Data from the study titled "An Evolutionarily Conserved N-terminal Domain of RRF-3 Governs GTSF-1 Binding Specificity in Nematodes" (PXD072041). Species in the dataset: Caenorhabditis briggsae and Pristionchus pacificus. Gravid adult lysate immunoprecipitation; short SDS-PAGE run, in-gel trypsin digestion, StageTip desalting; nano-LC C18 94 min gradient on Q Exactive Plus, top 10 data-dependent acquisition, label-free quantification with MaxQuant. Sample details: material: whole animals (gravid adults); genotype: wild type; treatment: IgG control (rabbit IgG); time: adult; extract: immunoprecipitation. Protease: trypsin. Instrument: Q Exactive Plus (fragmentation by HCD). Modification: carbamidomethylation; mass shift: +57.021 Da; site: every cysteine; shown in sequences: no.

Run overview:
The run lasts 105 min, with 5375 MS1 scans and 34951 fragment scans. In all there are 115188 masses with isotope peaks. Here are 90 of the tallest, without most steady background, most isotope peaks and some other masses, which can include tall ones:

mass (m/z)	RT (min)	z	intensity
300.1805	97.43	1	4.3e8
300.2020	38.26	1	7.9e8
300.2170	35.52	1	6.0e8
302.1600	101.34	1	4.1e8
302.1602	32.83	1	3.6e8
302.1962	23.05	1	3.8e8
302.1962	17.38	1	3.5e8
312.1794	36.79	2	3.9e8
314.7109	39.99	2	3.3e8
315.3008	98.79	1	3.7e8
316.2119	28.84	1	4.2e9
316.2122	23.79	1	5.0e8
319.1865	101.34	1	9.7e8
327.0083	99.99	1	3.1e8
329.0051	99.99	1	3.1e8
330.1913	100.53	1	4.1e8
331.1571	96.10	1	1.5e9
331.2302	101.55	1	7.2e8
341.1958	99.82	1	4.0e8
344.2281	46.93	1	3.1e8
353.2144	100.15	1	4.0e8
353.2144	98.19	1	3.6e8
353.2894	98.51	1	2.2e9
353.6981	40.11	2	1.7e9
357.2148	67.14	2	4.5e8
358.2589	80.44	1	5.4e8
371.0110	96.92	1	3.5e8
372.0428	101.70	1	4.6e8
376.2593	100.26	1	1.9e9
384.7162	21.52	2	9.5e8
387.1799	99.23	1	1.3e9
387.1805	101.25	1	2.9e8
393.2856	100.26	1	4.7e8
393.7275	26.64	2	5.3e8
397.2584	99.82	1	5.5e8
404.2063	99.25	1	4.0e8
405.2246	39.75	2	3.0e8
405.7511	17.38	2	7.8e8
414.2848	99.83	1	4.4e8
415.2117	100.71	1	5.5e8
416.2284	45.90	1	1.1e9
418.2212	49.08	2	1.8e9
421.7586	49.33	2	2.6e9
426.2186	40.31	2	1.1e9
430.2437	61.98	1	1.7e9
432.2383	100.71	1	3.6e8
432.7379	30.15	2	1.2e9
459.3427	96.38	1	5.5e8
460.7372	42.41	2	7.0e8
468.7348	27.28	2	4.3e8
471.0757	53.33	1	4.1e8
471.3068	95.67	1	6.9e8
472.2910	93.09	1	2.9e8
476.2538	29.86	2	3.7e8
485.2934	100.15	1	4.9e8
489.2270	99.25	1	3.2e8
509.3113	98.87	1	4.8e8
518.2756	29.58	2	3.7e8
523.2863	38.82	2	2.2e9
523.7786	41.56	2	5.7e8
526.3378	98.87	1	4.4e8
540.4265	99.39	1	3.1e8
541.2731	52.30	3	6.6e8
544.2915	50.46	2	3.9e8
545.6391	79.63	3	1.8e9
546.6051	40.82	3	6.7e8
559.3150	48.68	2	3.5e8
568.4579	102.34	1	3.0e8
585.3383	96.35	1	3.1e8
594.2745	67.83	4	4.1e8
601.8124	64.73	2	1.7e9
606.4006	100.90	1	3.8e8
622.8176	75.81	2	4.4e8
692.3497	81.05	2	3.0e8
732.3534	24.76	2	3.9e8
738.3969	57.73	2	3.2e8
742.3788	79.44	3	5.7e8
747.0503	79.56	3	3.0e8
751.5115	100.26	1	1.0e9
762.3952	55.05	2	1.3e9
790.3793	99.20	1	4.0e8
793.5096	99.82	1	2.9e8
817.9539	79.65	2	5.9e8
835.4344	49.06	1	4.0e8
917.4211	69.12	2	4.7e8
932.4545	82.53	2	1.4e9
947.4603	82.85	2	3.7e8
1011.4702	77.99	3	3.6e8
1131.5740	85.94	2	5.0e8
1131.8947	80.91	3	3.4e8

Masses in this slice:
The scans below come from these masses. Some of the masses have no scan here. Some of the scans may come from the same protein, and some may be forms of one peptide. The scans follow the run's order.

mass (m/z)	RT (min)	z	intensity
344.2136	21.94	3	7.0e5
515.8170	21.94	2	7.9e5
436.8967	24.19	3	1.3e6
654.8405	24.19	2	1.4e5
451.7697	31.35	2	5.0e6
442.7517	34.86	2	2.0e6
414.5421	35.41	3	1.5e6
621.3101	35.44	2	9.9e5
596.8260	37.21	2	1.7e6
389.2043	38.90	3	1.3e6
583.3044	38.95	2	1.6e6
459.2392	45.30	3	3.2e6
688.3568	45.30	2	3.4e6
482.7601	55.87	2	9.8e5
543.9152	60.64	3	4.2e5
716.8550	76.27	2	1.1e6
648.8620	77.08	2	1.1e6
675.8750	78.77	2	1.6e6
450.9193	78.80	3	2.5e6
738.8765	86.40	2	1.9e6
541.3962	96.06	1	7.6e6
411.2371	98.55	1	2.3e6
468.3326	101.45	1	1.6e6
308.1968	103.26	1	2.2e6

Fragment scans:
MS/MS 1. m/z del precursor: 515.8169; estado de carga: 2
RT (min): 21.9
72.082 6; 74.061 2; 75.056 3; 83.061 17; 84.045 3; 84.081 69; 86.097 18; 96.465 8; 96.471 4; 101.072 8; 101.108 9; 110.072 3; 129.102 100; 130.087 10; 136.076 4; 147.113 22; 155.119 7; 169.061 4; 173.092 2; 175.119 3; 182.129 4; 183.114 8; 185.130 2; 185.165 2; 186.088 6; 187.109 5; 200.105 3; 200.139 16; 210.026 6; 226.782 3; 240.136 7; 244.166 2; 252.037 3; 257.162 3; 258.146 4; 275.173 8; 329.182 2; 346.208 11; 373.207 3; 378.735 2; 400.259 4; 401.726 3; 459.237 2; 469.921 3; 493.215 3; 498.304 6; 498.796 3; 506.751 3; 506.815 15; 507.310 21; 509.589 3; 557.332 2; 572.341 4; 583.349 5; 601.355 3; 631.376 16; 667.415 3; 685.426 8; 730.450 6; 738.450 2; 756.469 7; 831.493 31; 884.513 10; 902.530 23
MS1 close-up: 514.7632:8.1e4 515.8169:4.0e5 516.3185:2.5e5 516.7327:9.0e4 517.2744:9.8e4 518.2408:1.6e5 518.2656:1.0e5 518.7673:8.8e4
Proposed peptide: KATVTAIAQK (99%)
Protein: ATP synthase peripheral stalk subunit OSCP, mitochondrial (WBGene00106410, A0A454XIA8, Pristionchus pacificus)
Fragment matches: 72.082 (Imm-V) | 74.061 (Imm-T) | 84.045 (Imm-Q-NH3) | 84.081 (Imm-K-NH3) | 86.097 (Imm-L/I) | 101.072 (Imm-Q) | 101.108 (a1) | 129.102 (y1-H2O) | 130.087 (y1-NH3) | 147.113 (y1) | 173.092 (internal-AT) | 182.129 (b2-H2O) | 183.114 (b2-NH3) | 185.130 (internal-AI) | 200.105 (internal-AQ) | 200.139 (b2) | 257.162 (y2-H2O) | 258.146 (y2-NH3) | 275.173 (y2) | 329.182 (y3-NH3) | 346.208 (y3) | 373.207 (internal-ATVT) | 378.735 (b8++) | 400.259 (b4) | 506.815 (p-H2O++) | 507.310 (p-NH3++) | 572.341 (b6) | 631.376 (y6) | 667.415 (b7-H2O) | 685.426 (b7) | 730.450 (y7) | 738.450 (b8-H2O) | 756.469 (b8) | 831.493 (y8) | 884.513 (b9) | 902.530 (y9)

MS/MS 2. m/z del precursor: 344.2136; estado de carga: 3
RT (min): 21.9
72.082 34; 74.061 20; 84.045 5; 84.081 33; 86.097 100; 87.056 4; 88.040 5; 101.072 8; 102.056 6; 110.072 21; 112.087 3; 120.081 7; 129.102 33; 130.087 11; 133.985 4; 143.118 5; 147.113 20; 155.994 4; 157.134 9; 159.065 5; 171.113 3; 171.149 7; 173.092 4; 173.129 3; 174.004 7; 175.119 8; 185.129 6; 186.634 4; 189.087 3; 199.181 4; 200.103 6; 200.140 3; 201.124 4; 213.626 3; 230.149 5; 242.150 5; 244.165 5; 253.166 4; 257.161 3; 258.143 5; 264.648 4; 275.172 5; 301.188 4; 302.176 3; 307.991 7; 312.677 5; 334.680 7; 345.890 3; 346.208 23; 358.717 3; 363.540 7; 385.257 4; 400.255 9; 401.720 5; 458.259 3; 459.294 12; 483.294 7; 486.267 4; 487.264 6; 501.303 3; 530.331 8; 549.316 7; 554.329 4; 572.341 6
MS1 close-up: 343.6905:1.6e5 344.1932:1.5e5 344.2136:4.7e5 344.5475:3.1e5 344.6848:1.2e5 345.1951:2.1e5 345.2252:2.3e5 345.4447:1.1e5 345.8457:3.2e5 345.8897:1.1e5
Same neutral mass as scan 1, in a different charge state and at about the same time. Shared peaks include scan 1's b2, b4, b6, y1, y2 and y3.
Proposed peptide: KATVTAIAQK (99%)
Protein: ATP synthase peripheral stalk subunit OSCP, mitochondrial (WBGene00106410, A0A454XIA8, Pristionchus pacificus)
Fragment matches: 72.082 (Imm-V) | 74.061 (y1++) | 84.045 (Imm-Q-NH3) | 84.081 (Imm-K-NH3) | 86.097 (Imm-L/I) | 101.072 (Imm-Q) | 129.102 (y1-H2O) | 130.087 (y1-NH3) | 147.113 (y1) | 157.134 (internal-AI-CO) | 173.092 (internal-AT) | 173.129 (internal-TV-CO) | 185.129 (internal-AI) | 200.103 (internal-AQ) | 200.140 (b2) | 201.124 (internal-TV) | 230.149 (y4++) | 242.150 (b5-H2O++) | 257.161 (y2-H2O) | 258.143 (y2-NH3) | 275.172 (y2) | 301.188 (b3) | 346.208 (y3) | 400.255 (b4) | 459.294 (y4) | 483.294 (b5-H2O) | 501.303 (b5) | 530.331 (y5) | 554.329 (b6-H2O) | 572.341 (b6)

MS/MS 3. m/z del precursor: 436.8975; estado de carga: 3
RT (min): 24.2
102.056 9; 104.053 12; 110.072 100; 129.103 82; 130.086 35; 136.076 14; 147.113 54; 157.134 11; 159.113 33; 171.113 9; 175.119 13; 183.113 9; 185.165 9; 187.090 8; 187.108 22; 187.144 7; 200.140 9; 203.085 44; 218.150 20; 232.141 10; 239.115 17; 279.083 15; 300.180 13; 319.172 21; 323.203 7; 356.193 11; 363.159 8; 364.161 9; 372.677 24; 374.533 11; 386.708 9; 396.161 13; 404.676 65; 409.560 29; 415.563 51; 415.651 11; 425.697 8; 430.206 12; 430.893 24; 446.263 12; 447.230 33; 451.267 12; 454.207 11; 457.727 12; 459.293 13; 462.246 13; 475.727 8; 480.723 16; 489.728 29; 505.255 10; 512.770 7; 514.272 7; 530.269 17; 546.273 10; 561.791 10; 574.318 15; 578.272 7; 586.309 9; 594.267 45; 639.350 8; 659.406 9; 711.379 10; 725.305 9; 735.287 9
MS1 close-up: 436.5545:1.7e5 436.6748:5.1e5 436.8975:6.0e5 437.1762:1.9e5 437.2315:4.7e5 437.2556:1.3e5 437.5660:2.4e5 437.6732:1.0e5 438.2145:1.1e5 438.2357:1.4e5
Proposed peptide: HTLVM[Oxidation]HDGALAK (99%)
Protein: Dehydrogenase (WBGene00272087, A0A2A6CWB8, Pristionchus pacificus)
Fragment matches: 104.053 (Imm-M) | 110.072 (Imm-H) | 129.103 (y1-H2O) | 130.086 (y1-NH3) | 147.113 (y1) | 200.140 (y2-H2O) | 218.150 (y2) | 239.115 (b2) | 356.193 (y7++) | 415.563 (p-CH4SO+++) | 425.697 (b7++) | 430.893 (p-H2O+++) | 451.267 (b4) | 454.207 (b8++) | 459.293 (y5) | 480.723 (b9-H2O++) | 489.728 (b9++) | 546.273 (b10++) | 574.318 (y6) | 586.309 (y11++) | 711.379 (y7)

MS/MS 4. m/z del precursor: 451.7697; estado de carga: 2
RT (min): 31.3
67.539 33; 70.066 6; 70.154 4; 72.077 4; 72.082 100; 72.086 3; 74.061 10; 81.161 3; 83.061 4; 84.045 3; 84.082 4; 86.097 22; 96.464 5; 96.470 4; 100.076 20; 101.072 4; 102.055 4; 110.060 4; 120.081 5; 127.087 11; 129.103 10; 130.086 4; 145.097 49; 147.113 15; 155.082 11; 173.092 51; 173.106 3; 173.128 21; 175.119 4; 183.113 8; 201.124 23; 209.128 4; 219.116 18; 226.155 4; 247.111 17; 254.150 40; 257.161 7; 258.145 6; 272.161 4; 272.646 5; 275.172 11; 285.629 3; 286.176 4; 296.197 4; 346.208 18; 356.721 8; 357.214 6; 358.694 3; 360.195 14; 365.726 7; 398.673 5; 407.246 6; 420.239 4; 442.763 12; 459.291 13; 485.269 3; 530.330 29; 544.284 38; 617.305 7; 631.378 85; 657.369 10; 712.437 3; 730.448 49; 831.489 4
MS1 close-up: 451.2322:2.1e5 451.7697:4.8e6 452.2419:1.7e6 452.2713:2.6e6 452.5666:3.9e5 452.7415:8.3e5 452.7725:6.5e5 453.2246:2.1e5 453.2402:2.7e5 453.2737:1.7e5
Against scan 2, this peptide measures about 128.09 Da lighter. Recurring here: that scan's y1, y2, y3, y4 and y5. Shifted by that mass: scan 2's b3 to 173.092 (b2 here), b4 to 272.161 (b3 here).
Proposed peptide: ATVTAIAQK (99%)
Protein: ATP synthase peripheral stalk subunit OSCP, mitochondrial (WBGene00106410, A0A454XIA8, Pristionchus pacificus)
Fragment matches: 72.082 (Imm-V) | 74.061 (Imm-T) | 84.045 (Imm-Q-NH3) | 84.082 (Imm-K-NH3) | 86.097 (Imm-L/I) | 101.072 (Imm-Q) | 129.103 (y1-H2O) | 130.086 (y1-NH3) | 145.097 (a2) | 147.113 (y1) | 155.082 (b2-H2O) | 173.092 (b2) | 173.128 (internal-TV-CO) | 183.113 (internal-TV-H2O) | 201.124 (internal-TV) | 254.150 (b3-H2O) | 257.161 (y2-H2O) | 258.145 (y2-NH3) | 272.161 (b3) | 275.172 (y2) | 286.176 (internal-TAI) | 346.208 (y3) | 356.721 (y7-H2O++) | 357.214 (y7-NH3++) | 365.726 (y7++) | 407.246 (y8-H2O++) | 442.763 (p-H2O++) | 459.291 (y4) | 530.330 (y5) | 631.378 (y6) | 712.437 (y7-H2O) | 730.448 (y7) | 831.489 (y8)

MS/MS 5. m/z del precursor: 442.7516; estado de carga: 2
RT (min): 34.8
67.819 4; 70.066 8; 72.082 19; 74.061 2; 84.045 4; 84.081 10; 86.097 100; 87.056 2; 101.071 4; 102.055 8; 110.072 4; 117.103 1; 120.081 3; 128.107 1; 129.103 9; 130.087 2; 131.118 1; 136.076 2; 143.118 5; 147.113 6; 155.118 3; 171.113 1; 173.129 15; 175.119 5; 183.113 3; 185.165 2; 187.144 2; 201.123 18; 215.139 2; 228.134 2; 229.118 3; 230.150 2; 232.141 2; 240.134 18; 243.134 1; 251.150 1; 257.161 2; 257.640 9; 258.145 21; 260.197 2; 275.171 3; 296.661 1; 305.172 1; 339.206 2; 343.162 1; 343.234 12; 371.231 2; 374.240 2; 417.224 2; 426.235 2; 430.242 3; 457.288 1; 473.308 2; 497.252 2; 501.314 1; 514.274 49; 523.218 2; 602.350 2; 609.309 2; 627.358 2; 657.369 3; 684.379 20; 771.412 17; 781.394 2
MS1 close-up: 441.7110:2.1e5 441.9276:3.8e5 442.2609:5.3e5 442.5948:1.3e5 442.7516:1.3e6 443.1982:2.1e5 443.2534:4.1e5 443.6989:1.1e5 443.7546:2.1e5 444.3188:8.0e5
Proposed peptide: LSGLPQNR (99%)
Protein: L-lactate dehydrogenase (WBGene00304582, A0A8R1Z903, Pristionchus pacificus)
Fragment matches: 70.066 (Imm-P) | 84.045 (Imm-Q-NH3) | 86.097 (Imm-L/I) | 87.056 (Imm-N) | 101.071 (Imm-Q) | 143.118 (internal-GL-CO) | 171.113 (internal-GL) | 173.129 (a2) | 175.119 (y1) | 183.113 (b2-H2O) | 201.123 (b2) | 230.150 (a3) | 240.134 (b3-H2O) | 257.640 (y4++) | 258.145 (b3) | 339.206 (internal-LPQ) | 343.234 (a4) | 371.231 (b4) | 417.224 (y3) | 497.252 (y4-NH3) | 514.274 (y4) | 627.358 (y5) | 684.379 (y6) | 771.412 (y7)

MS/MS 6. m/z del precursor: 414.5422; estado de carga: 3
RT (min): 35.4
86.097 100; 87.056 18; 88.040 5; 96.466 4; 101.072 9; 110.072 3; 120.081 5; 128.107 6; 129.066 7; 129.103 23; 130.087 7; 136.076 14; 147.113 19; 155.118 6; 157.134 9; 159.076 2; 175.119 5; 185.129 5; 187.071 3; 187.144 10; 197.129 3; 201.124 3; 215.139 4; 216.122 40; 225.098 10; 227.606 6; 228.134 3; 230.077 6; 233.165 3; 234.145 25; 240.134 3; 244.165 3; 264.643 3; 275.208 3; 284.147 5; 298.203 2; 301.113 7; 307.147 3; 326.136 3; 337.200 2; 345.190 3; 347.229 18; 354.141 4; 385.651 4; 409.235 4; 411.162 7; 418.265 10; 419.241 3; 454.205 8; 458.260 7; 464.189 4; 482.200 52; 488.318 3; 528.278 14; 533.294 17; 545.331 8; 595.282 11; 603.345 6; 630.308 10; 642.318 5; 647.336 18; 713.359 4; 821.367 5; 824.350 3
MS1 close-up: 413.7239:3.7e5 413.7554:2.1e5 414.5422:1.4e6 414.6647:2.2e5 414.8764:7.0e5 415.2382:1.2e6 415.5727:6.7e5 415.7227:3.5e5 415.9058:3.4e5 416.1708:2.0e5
Proposed peptide: SHEGALNDALSK (99%)
Protein: ATP synthase peripheral stalk subunit OSCP, mitochondrial (WBGene00106410, A0A454XIA8, Pristionchus pacificus)
Fragment matches: 86.097 (Imm-L/I) | 87.056 (Imm-N) | 88.040 (Imm-D) | 101.072 (internal-GA-CO) | 110.072 (Imm-H) | 129.066 (internal-GA) | 129.103 (y1-H2O) | 130.087 (y1-NH3) | 147.113 (y1) | 157.134 (internal-AL-CO) | 159.076 (internal-EG-CO) | 185.129 (internal-AL) | 187.071 (internal-EG) | 201.124 (y4-NH3++) | 225.098 (b2) | 228.134 (internal-LN) | 230.077 (internal-ND) | 234.145 (y2) | 301.113 (internal-NDA) | 347.229 (y3) | 354.141 (b3) | 411.162 (b4) | 418.265 (y4) | 454.205 (a5) | 464.189 (b5-H2O) | 482.200 (b5) | 533.294 (y5) | 595.282 (b6) | 630.308 (y6-NH3) | 647.336 (y6) | 824.350 (b8)

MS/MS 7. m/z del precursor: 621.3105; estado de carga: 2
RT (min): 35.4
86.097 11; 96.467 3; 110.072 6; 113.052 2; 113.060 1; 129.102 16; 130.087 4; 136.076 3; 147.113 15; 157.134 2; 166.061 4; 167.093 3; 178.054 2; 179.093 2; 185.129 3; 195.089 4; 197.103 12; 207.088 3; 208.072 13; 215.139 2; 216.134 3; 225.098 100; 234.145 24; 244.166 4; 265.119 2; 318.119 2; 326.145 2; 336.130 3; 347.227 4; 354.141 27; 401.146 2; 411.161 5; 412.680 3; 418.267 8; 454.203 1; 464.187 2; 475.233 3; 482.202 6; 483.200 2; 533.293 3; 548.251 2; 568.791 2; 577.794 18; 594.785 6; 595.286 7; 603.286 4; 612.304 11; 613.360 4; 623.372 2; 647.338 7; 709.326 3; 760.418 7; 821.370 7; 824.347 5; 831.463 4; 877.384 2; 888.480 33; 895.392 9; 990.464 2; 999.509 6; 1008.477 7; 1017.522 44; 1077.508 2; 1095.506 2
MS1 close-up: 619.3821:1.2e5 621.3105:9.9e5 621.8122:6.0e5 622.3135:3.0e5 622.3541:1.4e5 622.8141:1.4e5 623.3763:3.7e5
The same neutral mass as scan 6, at another charge and at about the same time. Recurring here: scan 6's b6, b8, y1, y2, y3, y4, y5 and y6.
Proposed peptide: SHEGALNDALSK (99%)
Protein: ATP synthase peripheral stalk subunit OSCP, mitochondrial (WBGene00106410, A0A454XIA8, Pristionchus pacificus)
Fragment matches: 86.097 (Imm-L/I) | 110.072 (Imm-H) | 129.102 (y1-H2O) | 130.087 (y1-NH3) | 147.113 (y1) | 157.134 (internal-AL-CO) | 185.129 (internal-AL) | 197.103 (a2) | 207.088 (b2-H2O) | 216.134 (y2-H2O) | 225.098 (b2) | 234.145 (y2) | 326.145 (a3) | 336.130 (b3-H2O) | 347.227 (y3) | 354.141 (b3) | 411.161 (b4) | 412.680 (b8++) | 418.267 (y4) | 454.203 (a5) | 464.187 (b5-H2O) | 482.202 (b5) | 533.293 (y5) | 548.251 (b11++) | 568.791 (y11-H2O++) | 577.794 (y11++) | 595.286 (b6) | 612.304 (p-H2O++) | 647.338 (y6) | 709.326 (b7) | 760.418 (y7) | 824.347 (b8) | 831.463 (y8) | 877.384 (b9-H2O) | 888.480 (y9) | 895.392 (b9) | 990.464 (b10-H2O) | 999.509 (y10-H2O) | 1008.477 (b10) | 1017.522 (y10) | 1077.508 (b11-H2O) | 1095.506 (b11)

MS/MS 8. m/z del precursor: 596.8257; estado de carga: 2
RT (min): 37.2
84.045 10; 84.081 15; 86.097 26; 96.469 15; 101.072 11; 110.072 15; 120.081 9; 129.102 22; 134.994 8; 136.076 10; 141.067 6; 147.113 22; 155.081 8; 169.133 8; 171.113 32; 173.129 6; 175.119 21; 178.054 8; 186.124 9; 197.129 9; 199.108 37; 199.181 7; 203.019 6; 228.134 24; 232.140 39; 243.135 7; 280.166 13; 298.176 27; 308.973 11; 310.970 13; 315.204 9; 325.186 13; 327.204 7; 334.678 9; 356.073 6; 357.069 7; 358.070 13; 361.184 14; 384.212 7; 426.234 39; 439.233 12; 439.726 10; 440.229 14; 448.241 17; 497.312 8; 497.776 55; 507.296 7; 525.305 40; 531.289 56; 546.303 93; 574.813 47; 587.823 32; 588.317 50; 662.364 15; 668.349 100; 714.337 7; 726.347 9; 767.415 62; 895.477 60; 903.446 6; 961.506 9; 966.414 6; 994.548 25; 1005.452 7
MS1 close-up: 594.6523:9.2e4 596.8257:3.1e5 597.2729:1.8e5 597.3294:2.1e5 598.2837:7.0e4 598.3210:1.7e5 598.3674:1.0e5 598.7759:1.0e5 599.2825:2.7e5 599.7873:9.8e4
Proposed peptide: TPVQVHGIEGR (99%)
Protein: ATP synthase peripheral stalk subunit OSCP, mitochondrial (WBGene00106410, A0A454XIA8, Pristionchus pacificus)
Fragment matches: 84.045 (Imm-E-H2O) | 86.097 (Imm-L/I) | 101.072 (Imm-Q) | 110.072 (Imm-H) | 169.133 (internal-PV-CO) | 171.113 (a2) | 175.119 (y1) | 197.129 (internal-PV) | 199.108 (b2) | 228.134 (internal-VQ) | 232.140 (y2) | 243.135 (internal-IE) | 280.166 (b3-H2O) | 298.176 (b3) | 325.186 (internal-PVQ) | 327.204 (internal-VQV) | 334.678 (y6++) | 361.184 (y3) | 384.212 (y7++) | 426.234 (b4) | 439.233 (y8-H2O++) | 439.726 (y8-NH3++) | 448.241 (y8++) | 497.312 (a5) | 497.776 (y9++) | 507.296 (b5-H2O) | 525.305 (b5) | 531.289 (y5) | 546.303 (y10++) | 587.823 (p-H2O++) | 588.317 (p-NH3++) | 662.364 (b6) | 668.349 (y6) | 767.415 (y7) | 895.477 (y8) | 961.506 (b9) | 994.548 (y9)

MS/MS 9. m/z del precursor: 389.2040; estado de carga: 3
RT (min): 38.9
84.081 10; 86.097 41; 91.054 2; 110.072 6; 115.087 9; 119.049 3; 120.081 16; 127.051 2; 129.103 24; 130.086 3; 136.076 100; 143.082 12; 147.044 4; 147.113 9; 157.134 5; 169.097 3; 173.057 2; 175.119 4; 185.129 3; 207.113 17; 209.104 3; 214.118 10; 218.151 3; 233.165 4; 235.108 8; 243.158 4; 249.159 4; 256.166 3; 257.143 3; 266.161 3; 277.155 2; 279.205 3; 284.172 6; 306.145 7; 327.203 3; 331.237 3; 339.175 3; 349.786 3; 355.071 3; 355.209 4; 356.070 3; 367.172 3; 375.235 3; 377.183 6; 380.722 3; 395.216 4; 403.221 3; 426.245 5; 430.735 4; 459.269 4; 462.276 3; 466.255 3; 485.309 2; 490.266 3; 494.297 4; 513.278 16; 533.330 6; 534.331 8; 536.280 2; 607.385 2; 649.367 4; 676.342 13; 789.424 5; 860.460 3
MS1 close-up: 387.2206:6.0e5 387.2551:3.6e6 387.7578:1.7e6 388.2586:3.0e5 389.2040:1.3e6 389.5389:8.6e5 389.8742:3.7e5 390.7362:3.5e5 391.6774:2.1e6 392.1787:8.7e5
Proposed peptide: YAAALYSAAHK (99%)
Protein: ATP synthase peripheral stalk subunit OSCP, mitochondrial (WBGene00106410, A0A454XIA8, Pristionchus pacificus)
Fragment matches: 84.081 (Imm-K-NH3) | 86.097 (Imm-L/I) | 110.072 (Imm-H) | 115.087 (internal-AA-CO) | 129.103 (y1-H2O) | 130.086 (y1-NH3) | 136.076 (Imm-Y) | 143.082 (internal-AA) | 147.113 (y1) | 157.134 (internal-AL-CO) | 185.129 (internal-AL) | 207.113 (a2) | 209.104 (internal-AH) | 214.118 (internal-AAA) | 235.108 (b2) | 249.159 (internal-LY-CO) | 256.166 (internal-AAL) | 257.143 (y5++) | 266.161 (y2-H2O) | 277.155 (internal-LY) | 284.172 (y2) | 306.145 (b3) | 327.203 (internal-AAAL) | 355.209 (y3) | 367.172 (internal-SAAH) | 377.183 (b4) | 395.216 (y7++) | 426.245 (y4) | 430.735 (y8++) | 466.255 (y9++) | 490.266 (b5) | 513.278 (y5) | 676.342 (y6) | 789.424 (y7) | 860.460 (y8)

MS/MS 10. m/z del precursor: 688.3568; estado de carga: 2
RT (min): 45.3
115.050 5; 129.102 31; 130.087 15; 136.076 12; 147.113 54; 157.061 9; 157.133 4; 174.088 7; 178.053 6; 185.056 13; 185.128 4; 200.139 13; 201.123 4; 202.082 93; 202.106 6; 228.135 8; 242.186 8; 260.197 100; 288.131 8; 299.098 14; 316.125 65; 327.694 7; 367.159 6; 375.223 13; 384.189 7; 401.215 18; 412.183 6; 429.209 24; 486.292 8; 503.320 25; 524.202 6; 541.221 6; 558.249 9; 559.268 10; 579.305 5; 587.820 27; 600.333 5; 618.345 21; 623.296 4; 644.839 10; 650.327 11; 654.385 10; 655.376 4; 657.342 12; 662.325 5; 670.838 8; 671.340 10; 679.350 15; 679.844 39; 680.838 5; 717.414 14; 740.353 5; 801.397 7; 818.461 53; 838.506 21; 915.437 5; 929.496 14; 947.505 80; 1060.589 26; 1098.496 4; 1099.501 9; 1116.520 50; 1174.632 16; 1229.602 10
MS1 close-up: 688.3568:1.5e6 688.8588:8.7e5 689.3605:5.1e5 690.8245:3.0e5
Proposed peptide: SNNLETVDKDLK (99%)
Protein: ATP synthase peripheral stalk subunit OSCP, mitochondrial (WBGene00106410, A0A454XIA8, Pristionchus pacificus)
Fragment matches: 129.102 (y1-H2O) | 130.087 (y1-NH3) | 147.113 (y1) | 174.088 (a2) | 185.056 (b2-NH3) | 200.139 (internal-NL-CO) | 201.123 (internal-TV) | 202.082 (b2) | 228.135 (internal-NL) | 242.186 (y2-H2O) | 260.197 (y2) | 288.131 (a3) | 299.098 (b3-NH3) | 316.125 (b3) | 375.223 (y3) | 401.215 (a4) | 412.183 (b4-NH3) | 429.209 (b4) | 486.292 (y4-NH3) | 503.320 (y4) | 541.221 (b5-NH3) | 558.249 (b5) | 579.305 (y10-NH3++) | 587.820 (y10++) | 600.333 (y5-H2O) | 618.345 (y5) | 644.839 (y11++) | 679.350 (p-H2O++) | 679.844 (p-NH3++) | 717.414 (y6) | 740.353 (b7-H2O) | 818.461 (y7) | 929.496 (y8-H2O) | 947.505 (y8) | 1060.589 (y9) | 1098.496 (b10-H2O) | 1116.520 (b10) | 1174.632 (y10) | 1229.602 (b11)

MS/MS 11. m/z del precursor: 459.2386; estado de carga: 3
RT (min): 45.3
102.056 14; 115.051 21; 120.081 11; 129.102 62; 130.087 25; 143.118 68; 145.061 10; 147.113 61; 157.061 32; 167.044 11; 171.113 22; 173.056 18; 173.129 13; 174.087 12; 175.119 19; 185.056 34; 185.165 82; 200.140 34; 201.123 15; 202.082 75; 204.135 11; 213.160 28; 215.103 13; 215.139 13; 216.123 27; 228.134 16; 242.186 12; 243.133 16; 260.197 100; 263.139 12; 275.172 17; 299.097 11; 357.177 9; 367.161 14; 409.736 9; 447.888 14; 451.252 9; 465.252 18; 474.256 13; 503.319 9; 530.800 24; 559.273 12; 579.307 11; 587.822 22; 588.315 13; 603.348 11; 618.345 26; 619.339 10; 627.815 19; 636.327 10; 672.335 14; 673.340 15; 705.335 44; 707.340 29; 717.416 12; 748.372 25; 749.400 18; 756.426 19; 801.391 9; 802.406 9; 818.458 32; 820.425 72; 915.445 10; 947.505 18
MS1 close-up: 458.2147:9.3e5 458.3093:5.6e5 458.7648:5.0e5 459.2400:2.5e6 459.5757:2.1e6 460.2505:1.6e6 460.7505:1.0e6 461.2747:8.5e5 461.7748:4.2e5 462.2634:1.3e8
The same neutral mass as scan 10, at another charge and at about the same time. Recurring here: scan 10's y1, y2, y4, y5, y6, y7, y8 and y10++.
Proposed peptide: SNNLETVDKDLK (90%)
Protein: ATP synthase peripheral stalk subunit OSCP, mitochondrial (WBGene00106410, A0A454XIA8, Pristionchus pacificus)
Fragment matches: 102.056 (Imm-E) | 129.102 (y1-H2O) | 130.087 (y1-NH3) | 147.113 (y1) | 174.087 (a2) | 185.056 (b2-NH3) | 202.082 (b2) | 242.186 (y2-H2O) | 260.197 (y2) | 299.097 (b3-NH3) | 357.177 (internal-NLE) | 409.736 (y7++) | 465.252 (y8-H2O++) | 474.256 (y8++) | 503.319 (y4) | 530.800 (y9++) | 579.307 (y10-NH3++) | 587.822 (y10++) | 618.345 (y5) | 636.327 (y11-NH3++) | 717.416 (y6) | 818.458 (y7) | 947.505 (y8)

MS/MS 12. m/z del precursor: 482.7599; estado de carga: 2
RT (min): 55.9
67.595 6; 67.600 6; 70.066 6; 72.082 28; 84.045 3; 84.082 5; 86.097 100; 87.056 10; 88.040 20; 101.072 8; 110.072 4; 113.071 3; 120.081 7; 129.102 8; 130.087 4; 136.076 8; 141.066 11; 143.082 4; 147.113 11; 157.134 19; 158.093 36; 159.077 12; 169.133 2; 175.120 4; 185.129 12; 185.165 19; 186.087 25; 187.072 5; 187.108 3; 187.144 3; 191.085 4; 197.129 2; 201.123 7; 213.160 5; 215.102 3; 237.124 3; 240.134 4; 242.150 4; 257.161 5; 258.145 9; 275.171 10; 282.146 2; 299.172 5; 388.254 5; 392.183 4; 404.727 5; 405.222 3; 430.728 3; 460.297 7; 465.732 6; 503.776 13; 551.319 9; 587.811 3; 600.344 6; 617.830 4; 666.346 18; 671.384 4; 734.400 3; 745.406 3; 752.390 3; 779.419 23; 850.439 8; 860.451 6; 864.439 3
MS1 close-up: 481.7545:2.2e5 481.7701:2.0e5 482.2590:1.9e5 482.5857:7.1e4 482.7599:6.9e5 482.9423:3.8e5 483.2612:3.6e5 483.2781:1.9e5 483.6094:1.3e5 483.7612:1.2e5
Proposed peptide: NALDYIQK (99%)
Protein: Tetraspanin (WBGene00278513, A0A2A6BXP8, Pristionchus pacificus)
Fragment matches: 84.045 (Imm-Q-NH3) | 84.082 (Imm-K-NH3) | 86.097 (Imm-L/I) | 87.056 (a1) | 88.040 (Imm-D) | 101.072 (Imm-Q) | 129.102 (y1-H2O) | 130.087 (y1-NH3) | 136.076 (Imm-Y) | 147.113 (y1) | 157.134 (internal-AL-CO) | 158.093 (a2) | 185.129 (internal-AL) | 186.087 (b2) | 242.150 (internal-IQ) | 257.161 (y2-H2O) | 258.145 (y2-NH3) | 275.171 (y2) | 282.146 (b3-NH3) | 299.172 (b3) | 388.254 (y3) | 392.183 (internal-LDY) | 551.319 (y4) | 666.346 (y5)

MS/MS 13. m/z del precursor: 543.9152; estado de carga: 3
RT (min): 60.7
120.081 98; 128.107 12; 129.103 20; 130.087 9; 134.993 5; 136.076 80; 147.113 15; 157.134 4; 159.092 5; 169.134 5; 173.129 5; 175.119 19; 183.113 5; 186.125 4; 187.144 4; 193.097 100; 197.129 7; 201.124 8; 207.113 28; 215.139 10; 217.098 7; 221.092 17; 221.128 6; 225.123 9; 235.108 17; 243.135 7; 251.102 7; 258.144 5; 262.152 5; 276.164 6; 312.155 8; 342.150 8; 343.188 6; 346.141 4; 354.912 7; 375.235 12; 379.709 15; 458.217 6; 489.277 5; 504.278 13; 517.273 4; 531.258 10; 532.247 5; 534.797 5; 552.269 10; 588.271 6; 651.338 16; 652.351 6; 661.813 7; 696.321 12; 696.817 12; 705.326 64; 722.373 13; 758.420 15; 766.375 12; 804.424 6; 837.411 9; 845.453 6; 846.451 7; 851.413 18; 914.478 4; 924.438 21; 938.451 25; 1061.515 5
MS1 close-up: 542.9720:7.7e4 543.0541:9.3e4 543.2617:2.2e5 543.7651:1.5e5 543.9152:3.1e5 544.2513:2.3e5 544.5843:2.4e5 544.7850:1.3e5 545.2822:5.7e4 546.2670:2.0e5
Proposed peptide: GYSFNHSADFETVR (99%)
Protein: Arx-2 (WBGene00103688, A0A2A6CR96, Pristionchus pacificus)
Fragment matches: 120.081 (Imm-F) | 136.076 (Imm-Y) | 173.129 (internal-TV-CO) | 175.119 (y1) | 183.113 (internal-TV-H2O) | 193.097 (a2) | 201.124 (internal-TV) | 207.113 (internal-SF-CO) | 217.098 (internal-SF-H2O) | 221.092 (b2) | 235.108 (internal-SF) | 251.102 (internal-YS) | 375.235 (y3) | 504.278 (y4) | 531.258 (y9++) | 588.271 (y10++) | 651.338 (y5) | 661.813 (y11++) | 696.321 (y12-H2O++) | 696.817 (y12-NH3++) | 705.326 (y12++) | 766.375 (y6) | 837.411 (y7) | 924.438 (y8) | 1061.515 (y9)

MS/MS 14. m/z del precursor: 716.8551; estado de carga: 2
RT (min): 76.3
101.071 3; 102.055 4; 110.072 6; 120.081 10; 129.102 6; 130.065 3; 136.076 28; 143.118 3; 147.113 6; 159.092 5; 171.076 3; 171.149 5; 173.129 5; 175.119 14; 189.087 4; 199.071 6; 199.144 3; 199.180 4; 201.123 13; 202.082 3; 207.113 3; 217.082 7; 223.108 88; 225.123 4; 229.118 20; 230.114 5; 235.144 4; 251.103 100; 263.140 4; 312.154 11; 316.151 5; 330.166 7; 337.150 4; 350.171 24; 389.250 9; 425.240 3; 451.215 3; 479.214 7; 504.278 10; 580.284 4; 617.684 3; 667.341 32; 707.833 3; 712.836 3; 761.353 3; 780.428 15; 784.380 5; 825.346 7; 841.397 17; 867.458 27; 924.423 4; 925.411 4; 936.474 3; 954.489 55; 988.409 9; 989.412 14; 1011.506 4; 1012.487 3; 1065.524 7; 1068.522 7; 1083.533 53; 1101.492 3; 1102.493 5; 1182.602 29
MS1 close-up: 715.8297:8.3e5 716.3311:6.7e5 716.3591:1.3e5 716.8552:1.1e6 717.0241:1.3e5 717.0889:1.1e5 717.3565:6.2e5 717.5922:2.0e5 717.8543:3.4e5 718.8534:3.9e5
Proposed peptide: SYVESSIYDTIR (99%)
Protein: Tetraspanin (WBGene00278513, A0A2A6BXP8, Pristionchus pacificus)
Fragment matches: 102.055 (Imm-E) | 136.076 (Imm-Y) | 173.129 (internal-SI-CO) | 175.119 (y1) | 201.123 (internal-SI) | 223.108 (a2) | 229.118 (internal-VE) | 235.144 (internal-YV-CO) | 251.103 (b2) | 263.140 (internal-YV) | 316.151 (internal-VES) | 350.171 (b3) | 389.250 (y3) | 479.214 (b4) | 504.278 (y4) | 667.341 (y5) | 780.428 (y6) | 867.458 (y7) | 936.474 (y8-H2O) | 954.489 (y8) | 1065.524 (y9-H2O) | 1083.533 (y9) | 1182.602 (y10)
Another precursor seems to contribute: ESLLYSM[Oxidation]EWEK/2 at m/z 715.83, with 147.113 (y1) | 217.082 (b2) | 330.166 (b3) | 825.346 (y6) | 988.409 (y7) | 1101.492 (y8)

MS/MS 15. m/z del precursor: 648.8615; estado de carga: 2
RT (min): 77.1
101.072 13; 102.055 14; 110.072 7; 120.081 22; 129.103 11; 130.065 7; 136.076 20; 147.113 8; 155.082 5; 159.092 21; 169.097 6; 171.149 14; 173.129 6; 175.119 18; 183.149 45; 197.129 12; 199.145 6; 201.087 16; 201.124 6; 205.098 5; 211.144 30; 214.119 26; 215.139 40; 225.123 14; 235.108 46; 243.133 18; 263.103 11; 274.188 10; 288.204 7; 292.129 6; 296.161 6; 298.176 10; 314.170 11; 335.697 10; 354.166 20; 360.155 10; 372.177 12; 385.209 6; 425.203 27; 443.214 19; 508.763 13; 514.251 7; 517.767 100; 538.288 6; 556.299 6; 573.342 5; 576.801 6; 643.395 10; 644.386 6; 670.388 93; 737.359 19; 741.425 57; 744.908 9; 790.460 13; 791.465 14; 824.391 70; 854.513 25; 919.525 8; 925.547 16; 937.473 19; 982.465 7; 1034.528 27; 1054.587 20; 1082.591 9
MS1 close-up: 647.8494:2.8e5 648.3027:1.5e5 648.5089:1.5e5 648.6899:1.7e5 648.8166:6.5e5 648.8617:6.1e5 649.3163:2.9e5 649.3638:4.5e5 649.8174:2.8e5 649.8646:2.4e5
Proposed peptide: EIEALAPGVEIR (99%)
Protein: Dehydrogenase (WBGene00272087, A0A2A6CWB8, Pristionchus pacificus)
Fragment matches: 102.055 (a1) | 175.119 (y1) | 215.139 (a2) | 225.123 (b2-H2O) | 243.133 (b2) | 288.204 (y2) | 296.161 (internal-IEA-H2O) | 314.170 (internal-IEA) | 335.697 (y6++) | 354.166 (b3-H2O) | 372.177 (b3) | 385.209 (internal-EALA) | 425.203 (b4-H2O) | 443.214 (b4) | 538.288 (b5-H2O) | 556.299 (b5) | 670.388 (y6) | 741.425 (y7) | 854.513 (y8) | 925.547 (y9) | 1054.587 (y10)
Another precursor seems to contribute: DFPLSGYNEVR/2 at m/z 648.82, with 263.103 (b2) | 274.188 (y2) | 360.155 (b3) | 737.359 (y6) | 824.391 (y7) | 937.473 (y8) | 1034.528 (y9)

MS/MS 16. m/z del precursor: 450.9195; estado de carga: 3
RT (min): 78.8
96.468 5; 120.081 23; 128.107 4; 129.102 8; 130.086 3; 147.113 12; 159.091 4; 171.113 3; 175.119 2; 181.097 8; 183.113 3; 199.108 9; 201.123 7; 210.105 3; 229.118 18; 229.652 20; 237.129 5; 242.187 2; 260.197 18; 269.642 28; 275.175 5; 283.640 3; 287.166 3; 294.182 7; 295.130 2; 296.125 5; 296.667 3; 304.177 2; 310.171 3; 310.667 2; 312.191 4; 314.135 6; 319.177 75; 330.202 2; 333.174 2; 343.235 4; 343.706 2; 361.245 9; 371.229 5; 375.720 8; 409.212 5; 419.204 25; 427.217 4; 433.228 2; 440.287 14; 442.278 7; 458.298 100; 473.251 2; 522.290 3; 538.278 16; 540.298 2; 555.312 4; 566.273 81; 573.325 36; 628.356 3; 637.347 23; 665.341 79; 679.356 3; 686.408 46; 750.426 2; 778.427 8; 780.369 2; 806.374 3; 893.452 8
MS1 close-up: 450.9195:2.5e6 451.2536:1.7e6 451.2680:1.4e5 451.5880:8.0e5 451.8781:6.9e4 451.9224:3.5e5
Proposed peptide: FRDFVLDPTLK (99%)
Protein: ATP synthase peripheral stalk subunit OSCP, mitochondrial (WBGene00106410, A0A454XIA8, Pristionchus pacificus)
Fragment matches: 120.081 (Imm-F) | 129.102 (y1-H2O) | 130.086 (y1-NH3) | 147.113 (y1) | 171.113 (internal-PT-CO) | 181.097 (internal-PT-H2O) | 199.108 (internal-PT) | 201.123 (internal-LD-CO) | 210.105 (b3++) | 229.118 (internal-LD) | 229.652 (y4++) | 242.187 (y2-H2O) | 260.197 (y2) | 283.640 (b4++) | 287.166 (y5++) | 294.182 (internal-PTL-H2O) | 296.125 (internal-DPT-H2O) | 304.177 (b2) | 312.191 (internal-PTL) | 314.135 (internal-DPT) | 333.174 (b5++) | 343.235 (y3-H2O) | 343.706 (y6++) | 361.245 (y3) | 419.204 (b3) | 427.217 (internal-LDPT) | 440.287 (y4-H2O) | 458.298 (y4) | 538.278 (a4) | 555.312 (y5-H2O) | 566.273 (b4) | 573.325 (y5) | 637.347 (a5) | 665.341 (b5) | 686.408 (y6) | 750.426 (a6) | 778.427 (b6) | 893.452 (b7)

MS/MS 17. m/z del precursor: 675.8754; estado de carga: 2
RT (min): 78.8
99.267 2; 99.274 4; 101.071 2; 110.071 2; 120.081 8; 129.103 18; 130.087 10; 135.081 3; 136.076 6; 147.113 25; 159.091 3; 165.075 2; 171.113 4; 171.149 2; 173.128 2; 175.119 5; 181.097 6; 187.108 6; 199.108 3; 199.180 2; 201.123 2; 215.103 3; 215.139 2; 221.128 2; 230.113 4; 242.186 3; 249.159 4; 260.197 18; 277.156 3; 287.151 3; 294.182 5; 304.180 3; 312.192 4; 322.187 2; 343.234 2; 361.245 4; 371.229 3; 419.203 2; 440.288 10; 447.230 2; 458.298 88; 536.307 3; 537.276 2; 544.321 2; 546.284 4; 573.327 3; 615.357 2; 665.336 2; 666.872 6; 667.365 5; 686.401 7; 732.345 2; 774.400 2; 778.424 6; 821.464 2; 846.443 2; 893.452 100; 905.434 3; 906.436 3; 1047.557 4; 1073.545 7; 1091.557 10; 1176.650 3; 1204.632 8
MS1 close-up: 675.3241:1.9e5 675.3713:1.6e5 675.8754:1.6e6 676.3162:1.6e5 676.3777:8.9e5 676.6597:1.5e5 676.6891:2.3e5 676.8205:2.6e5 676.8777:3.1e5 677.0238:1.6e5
The same neutral mass as scan 16, at another charge and at about the same time. The peaks in common include that scan's b6, b7, y1, y2, y3, y4, y5 and y6.
Proposed peptide: FRDFVLDPTLK (99%)
Protein: ATP synthase peripheral stalk subunit OSCP, mitochondrial (WBGene00106410, A0A454XIA8, Pristionchus pacificus)
Fragment matches: 120.081 (Imm-F) | 129.103 (y1-H2O) | 130.087 (y1-NH3) | 147.113 (y1) | 171.113 (internal-PT-CO) | 181.097 (internal-PT-H2O) | 199.108 (internal-PT) | 215.139 (internal-TL) | 242.186 (y2-H2O) | 260.197 (y2) | 287.151 (b2-NH3) | 294.182 (internal-PTL-H2O) | 304.180 (b2) | 312.192 (internal-PTL) | 343.234 (y3-H2O) | 361.245 (y3) | 419.203 (b3) | 440.288 (y4-H2O) | 447.230 (b7++) | 458.298 (y4) | 537.276 (b9-H2O++) | 546.284 (b9++) | 573.327 (y5) | 665.336 (b5) | 666.872 (p-H2O++) | 667.365 (p-NH3++) | 686.401 (y6) | 778.424 (b6) | 893.452 (b7) | 1047.557 (y9) | 1073.545 (b9-H2O) | 1091.557 (b9) | 1204.632 (b10)

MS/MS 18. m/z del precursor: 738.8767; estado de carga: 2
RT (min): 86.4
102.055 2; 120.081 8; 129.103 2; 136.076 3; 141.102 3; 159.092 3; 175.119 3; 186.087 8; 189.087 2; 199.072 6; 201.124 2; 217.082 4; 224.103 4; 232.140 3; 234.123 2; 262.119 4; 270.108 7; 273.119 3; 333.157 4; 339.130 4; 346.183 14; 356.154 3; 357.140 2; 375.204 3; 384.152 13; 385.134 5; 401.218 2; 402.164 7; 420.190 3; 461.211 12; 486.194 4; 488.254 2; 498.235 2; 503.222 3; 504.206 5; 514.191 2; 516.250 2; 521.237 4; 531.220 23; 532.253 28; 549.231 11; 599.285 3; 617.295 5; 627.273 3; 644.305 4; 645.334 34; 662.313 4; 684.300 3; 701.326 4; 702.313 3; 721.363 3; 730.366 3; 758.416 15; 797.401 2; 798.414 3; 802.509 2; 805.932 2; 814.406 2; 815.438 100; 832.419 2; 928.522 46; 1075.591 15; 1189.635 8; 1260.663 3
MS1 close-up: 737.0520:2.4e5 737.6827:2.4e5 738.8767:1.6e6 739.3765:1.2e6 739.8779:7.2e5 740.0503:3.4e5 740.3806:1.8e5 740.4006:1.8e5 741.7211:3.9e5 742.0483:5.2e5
Proposed peptide: ESANFLGLLADNGR (99%)
Protein: ATP synthase peripheral stalk subunit OSCP, mitochondrial (WBGene00106410, A0A454XIA8, Pristionchus pacificus)
Fragment matches: 102.055 (a1) | 120.081 (Imm-F) | 175.119 (y1) | 186.087 (internal-AN) | 189.087 (a2) | 199.072 (b2-H2O) | 217.082 (b2) | 232.140 (y2) | 234.123 (internal-NF-CO) | 262.119 (internal-NF) | 270.108 (b3-H2O) | 273.119 (internal-SAN) | 333.157 (internal-ANF) | 346.183 (y3) | 375.204 (internal-NFL) | 384.152 (b4-H2O) | 385.134 (b4-NH3) | 402.164 (b4) | 420.190 (internal-SANF) | 461.211 (y4) | 521.237 (a5) | 531.220 (b5-H2O) | 532.253 (y5) | 549.231 (b5) | 644.305 (b6-H2O) | 645.334 (y6) | 662.313 (b6) | 701.326 (b7-H2O) | 702.313 (b7-NH3) | 730.366 (p-NH3++) | 758.416 (y7) | 798.414 (y8-NH3) | 814.406 (b8-H2O) | 815.438 (y8) | 832.419 (b8) | 928.522 (y9) | 1075.591 (y10) | 1189.635 (y11) | 1260.663 (y12)

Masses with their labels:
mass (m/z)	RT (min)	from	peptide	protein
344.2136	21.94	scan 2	KATVTAIAQK	ATP synthase peripheral stalk subunit OSCP, mitochondrial (A0A454XIA8)
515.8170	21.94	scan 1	KATVTAIAQK	ATP synthase peripheral stalk subunit OSCP, mitochondrial (A0A454XIA8)
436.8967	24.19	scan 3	HTLVM[Oxidation]HDGALAK	Dehydrogenase (A0A2A6CWB8)
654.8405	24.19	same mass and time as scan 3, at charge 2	HTLVM[Oxidation]HDGALAK	Dehydrogenase (A0A2A6CWB8)
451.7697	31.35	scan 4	ATVTAIAQK	ATP synthase peripheral stalk subunit OSCP, mitochondrial (A0A454XIA8)
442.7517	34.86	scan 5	LSGLPQNR	L-lactate dehydrogenase (A0A8R1Z903)
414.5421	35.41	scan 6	SHEGALNDALSK	ATP synthase peripheral stalk subunit OSCP, mitochondrial (A0A454XIA8)
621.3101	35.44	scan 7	SHEGALNDALSK	ATP synthase peripheral stalk subunit OSCP, mitochondrial (A0A454XIA8)
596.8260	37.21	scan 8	TPVQVHGIEGR	ATP synthase peripheral stalk subunit OSCP, mitochondrial (A0A454XIA8)
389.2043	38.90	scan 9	YAAALYSAAHK	ATP synthase peripheral stalk subunit OSCP, mitochondrial (A0A454XIA8)
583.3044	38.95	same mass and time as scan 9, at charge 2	YAAALYSAAHK	ATP synthase peripheral stalk subunit OSCP, mitochondrial (A0A454XIA8)
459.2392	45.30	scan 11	SNNLETVDKDLK	ATP synthase peripheral stalk subunit OSCP, mitochondrial (A0A454XIA8)
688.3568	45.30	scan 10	SNNLETVDKDLK	ATP synthase peripheral stalk subunit OSCP, mitochondrial (A0A454XIA8)
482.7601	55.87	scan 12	NALDYIQK	Tetraspanin (A0A2A6BXP8)
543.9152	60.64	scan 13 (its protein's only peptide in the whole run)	GYSFNHSADFETVR	Arx-2 (A0A2A6CR96) (rests on one peptide)
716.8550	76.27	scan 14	SYVESSIYDTIR	Tetraspanin (A0A2A6BXP8)
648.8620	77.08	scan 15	EIEALAPGVEIR	Dehydrogenase (A0A2A6CWB8)
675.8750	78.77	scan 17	FRDFVLDPTLK	ATP synthase peripheral stalk subunit OSCP, mitochondrial (A0A454XIA8)
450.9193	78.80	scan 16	FRDFVLDPTLK	ATP synthase peripheral stalk subunit OSCP, mitochondrial (A0A454XIA8)
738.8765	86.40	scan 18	ESANFLGLLADNGR	ATP synthase peripheral stalk subunit OSCP, mitochondrial (A0A454XIA8)
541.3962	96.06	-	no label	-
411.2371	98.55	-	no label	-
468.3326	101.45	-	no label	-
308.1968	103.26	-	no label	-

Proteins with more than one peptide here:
- Scans 1, 2, 4, 6, 7, 8, 9, 10, 11, 16, 17 and 18: 8 peptides of ATP synthase peripheral stalk subunit OSCP, mitochondrial (WBGene00106410, A0A454XIA8, Pristionchus pacificus). These scans cover residues 24-57, 69-79, 84-93, 99-112 and 147-158 of its 208 residues.
- Scans 3 and 15: 2 peptides of Dehydrogenase (WBGene00272087, A0A2A6CWB8, Pristionchus pacificus). These scans cover residues 57-68 and 264-275 of its 290 residues.
- Scans 12 and 14: 2 peptides of Tetraspanin (WBGene00278513, A0A2A6BXP8, Pristionchus pacificus). These scans cover residues 109-120 and 131-138 of its 273 residues.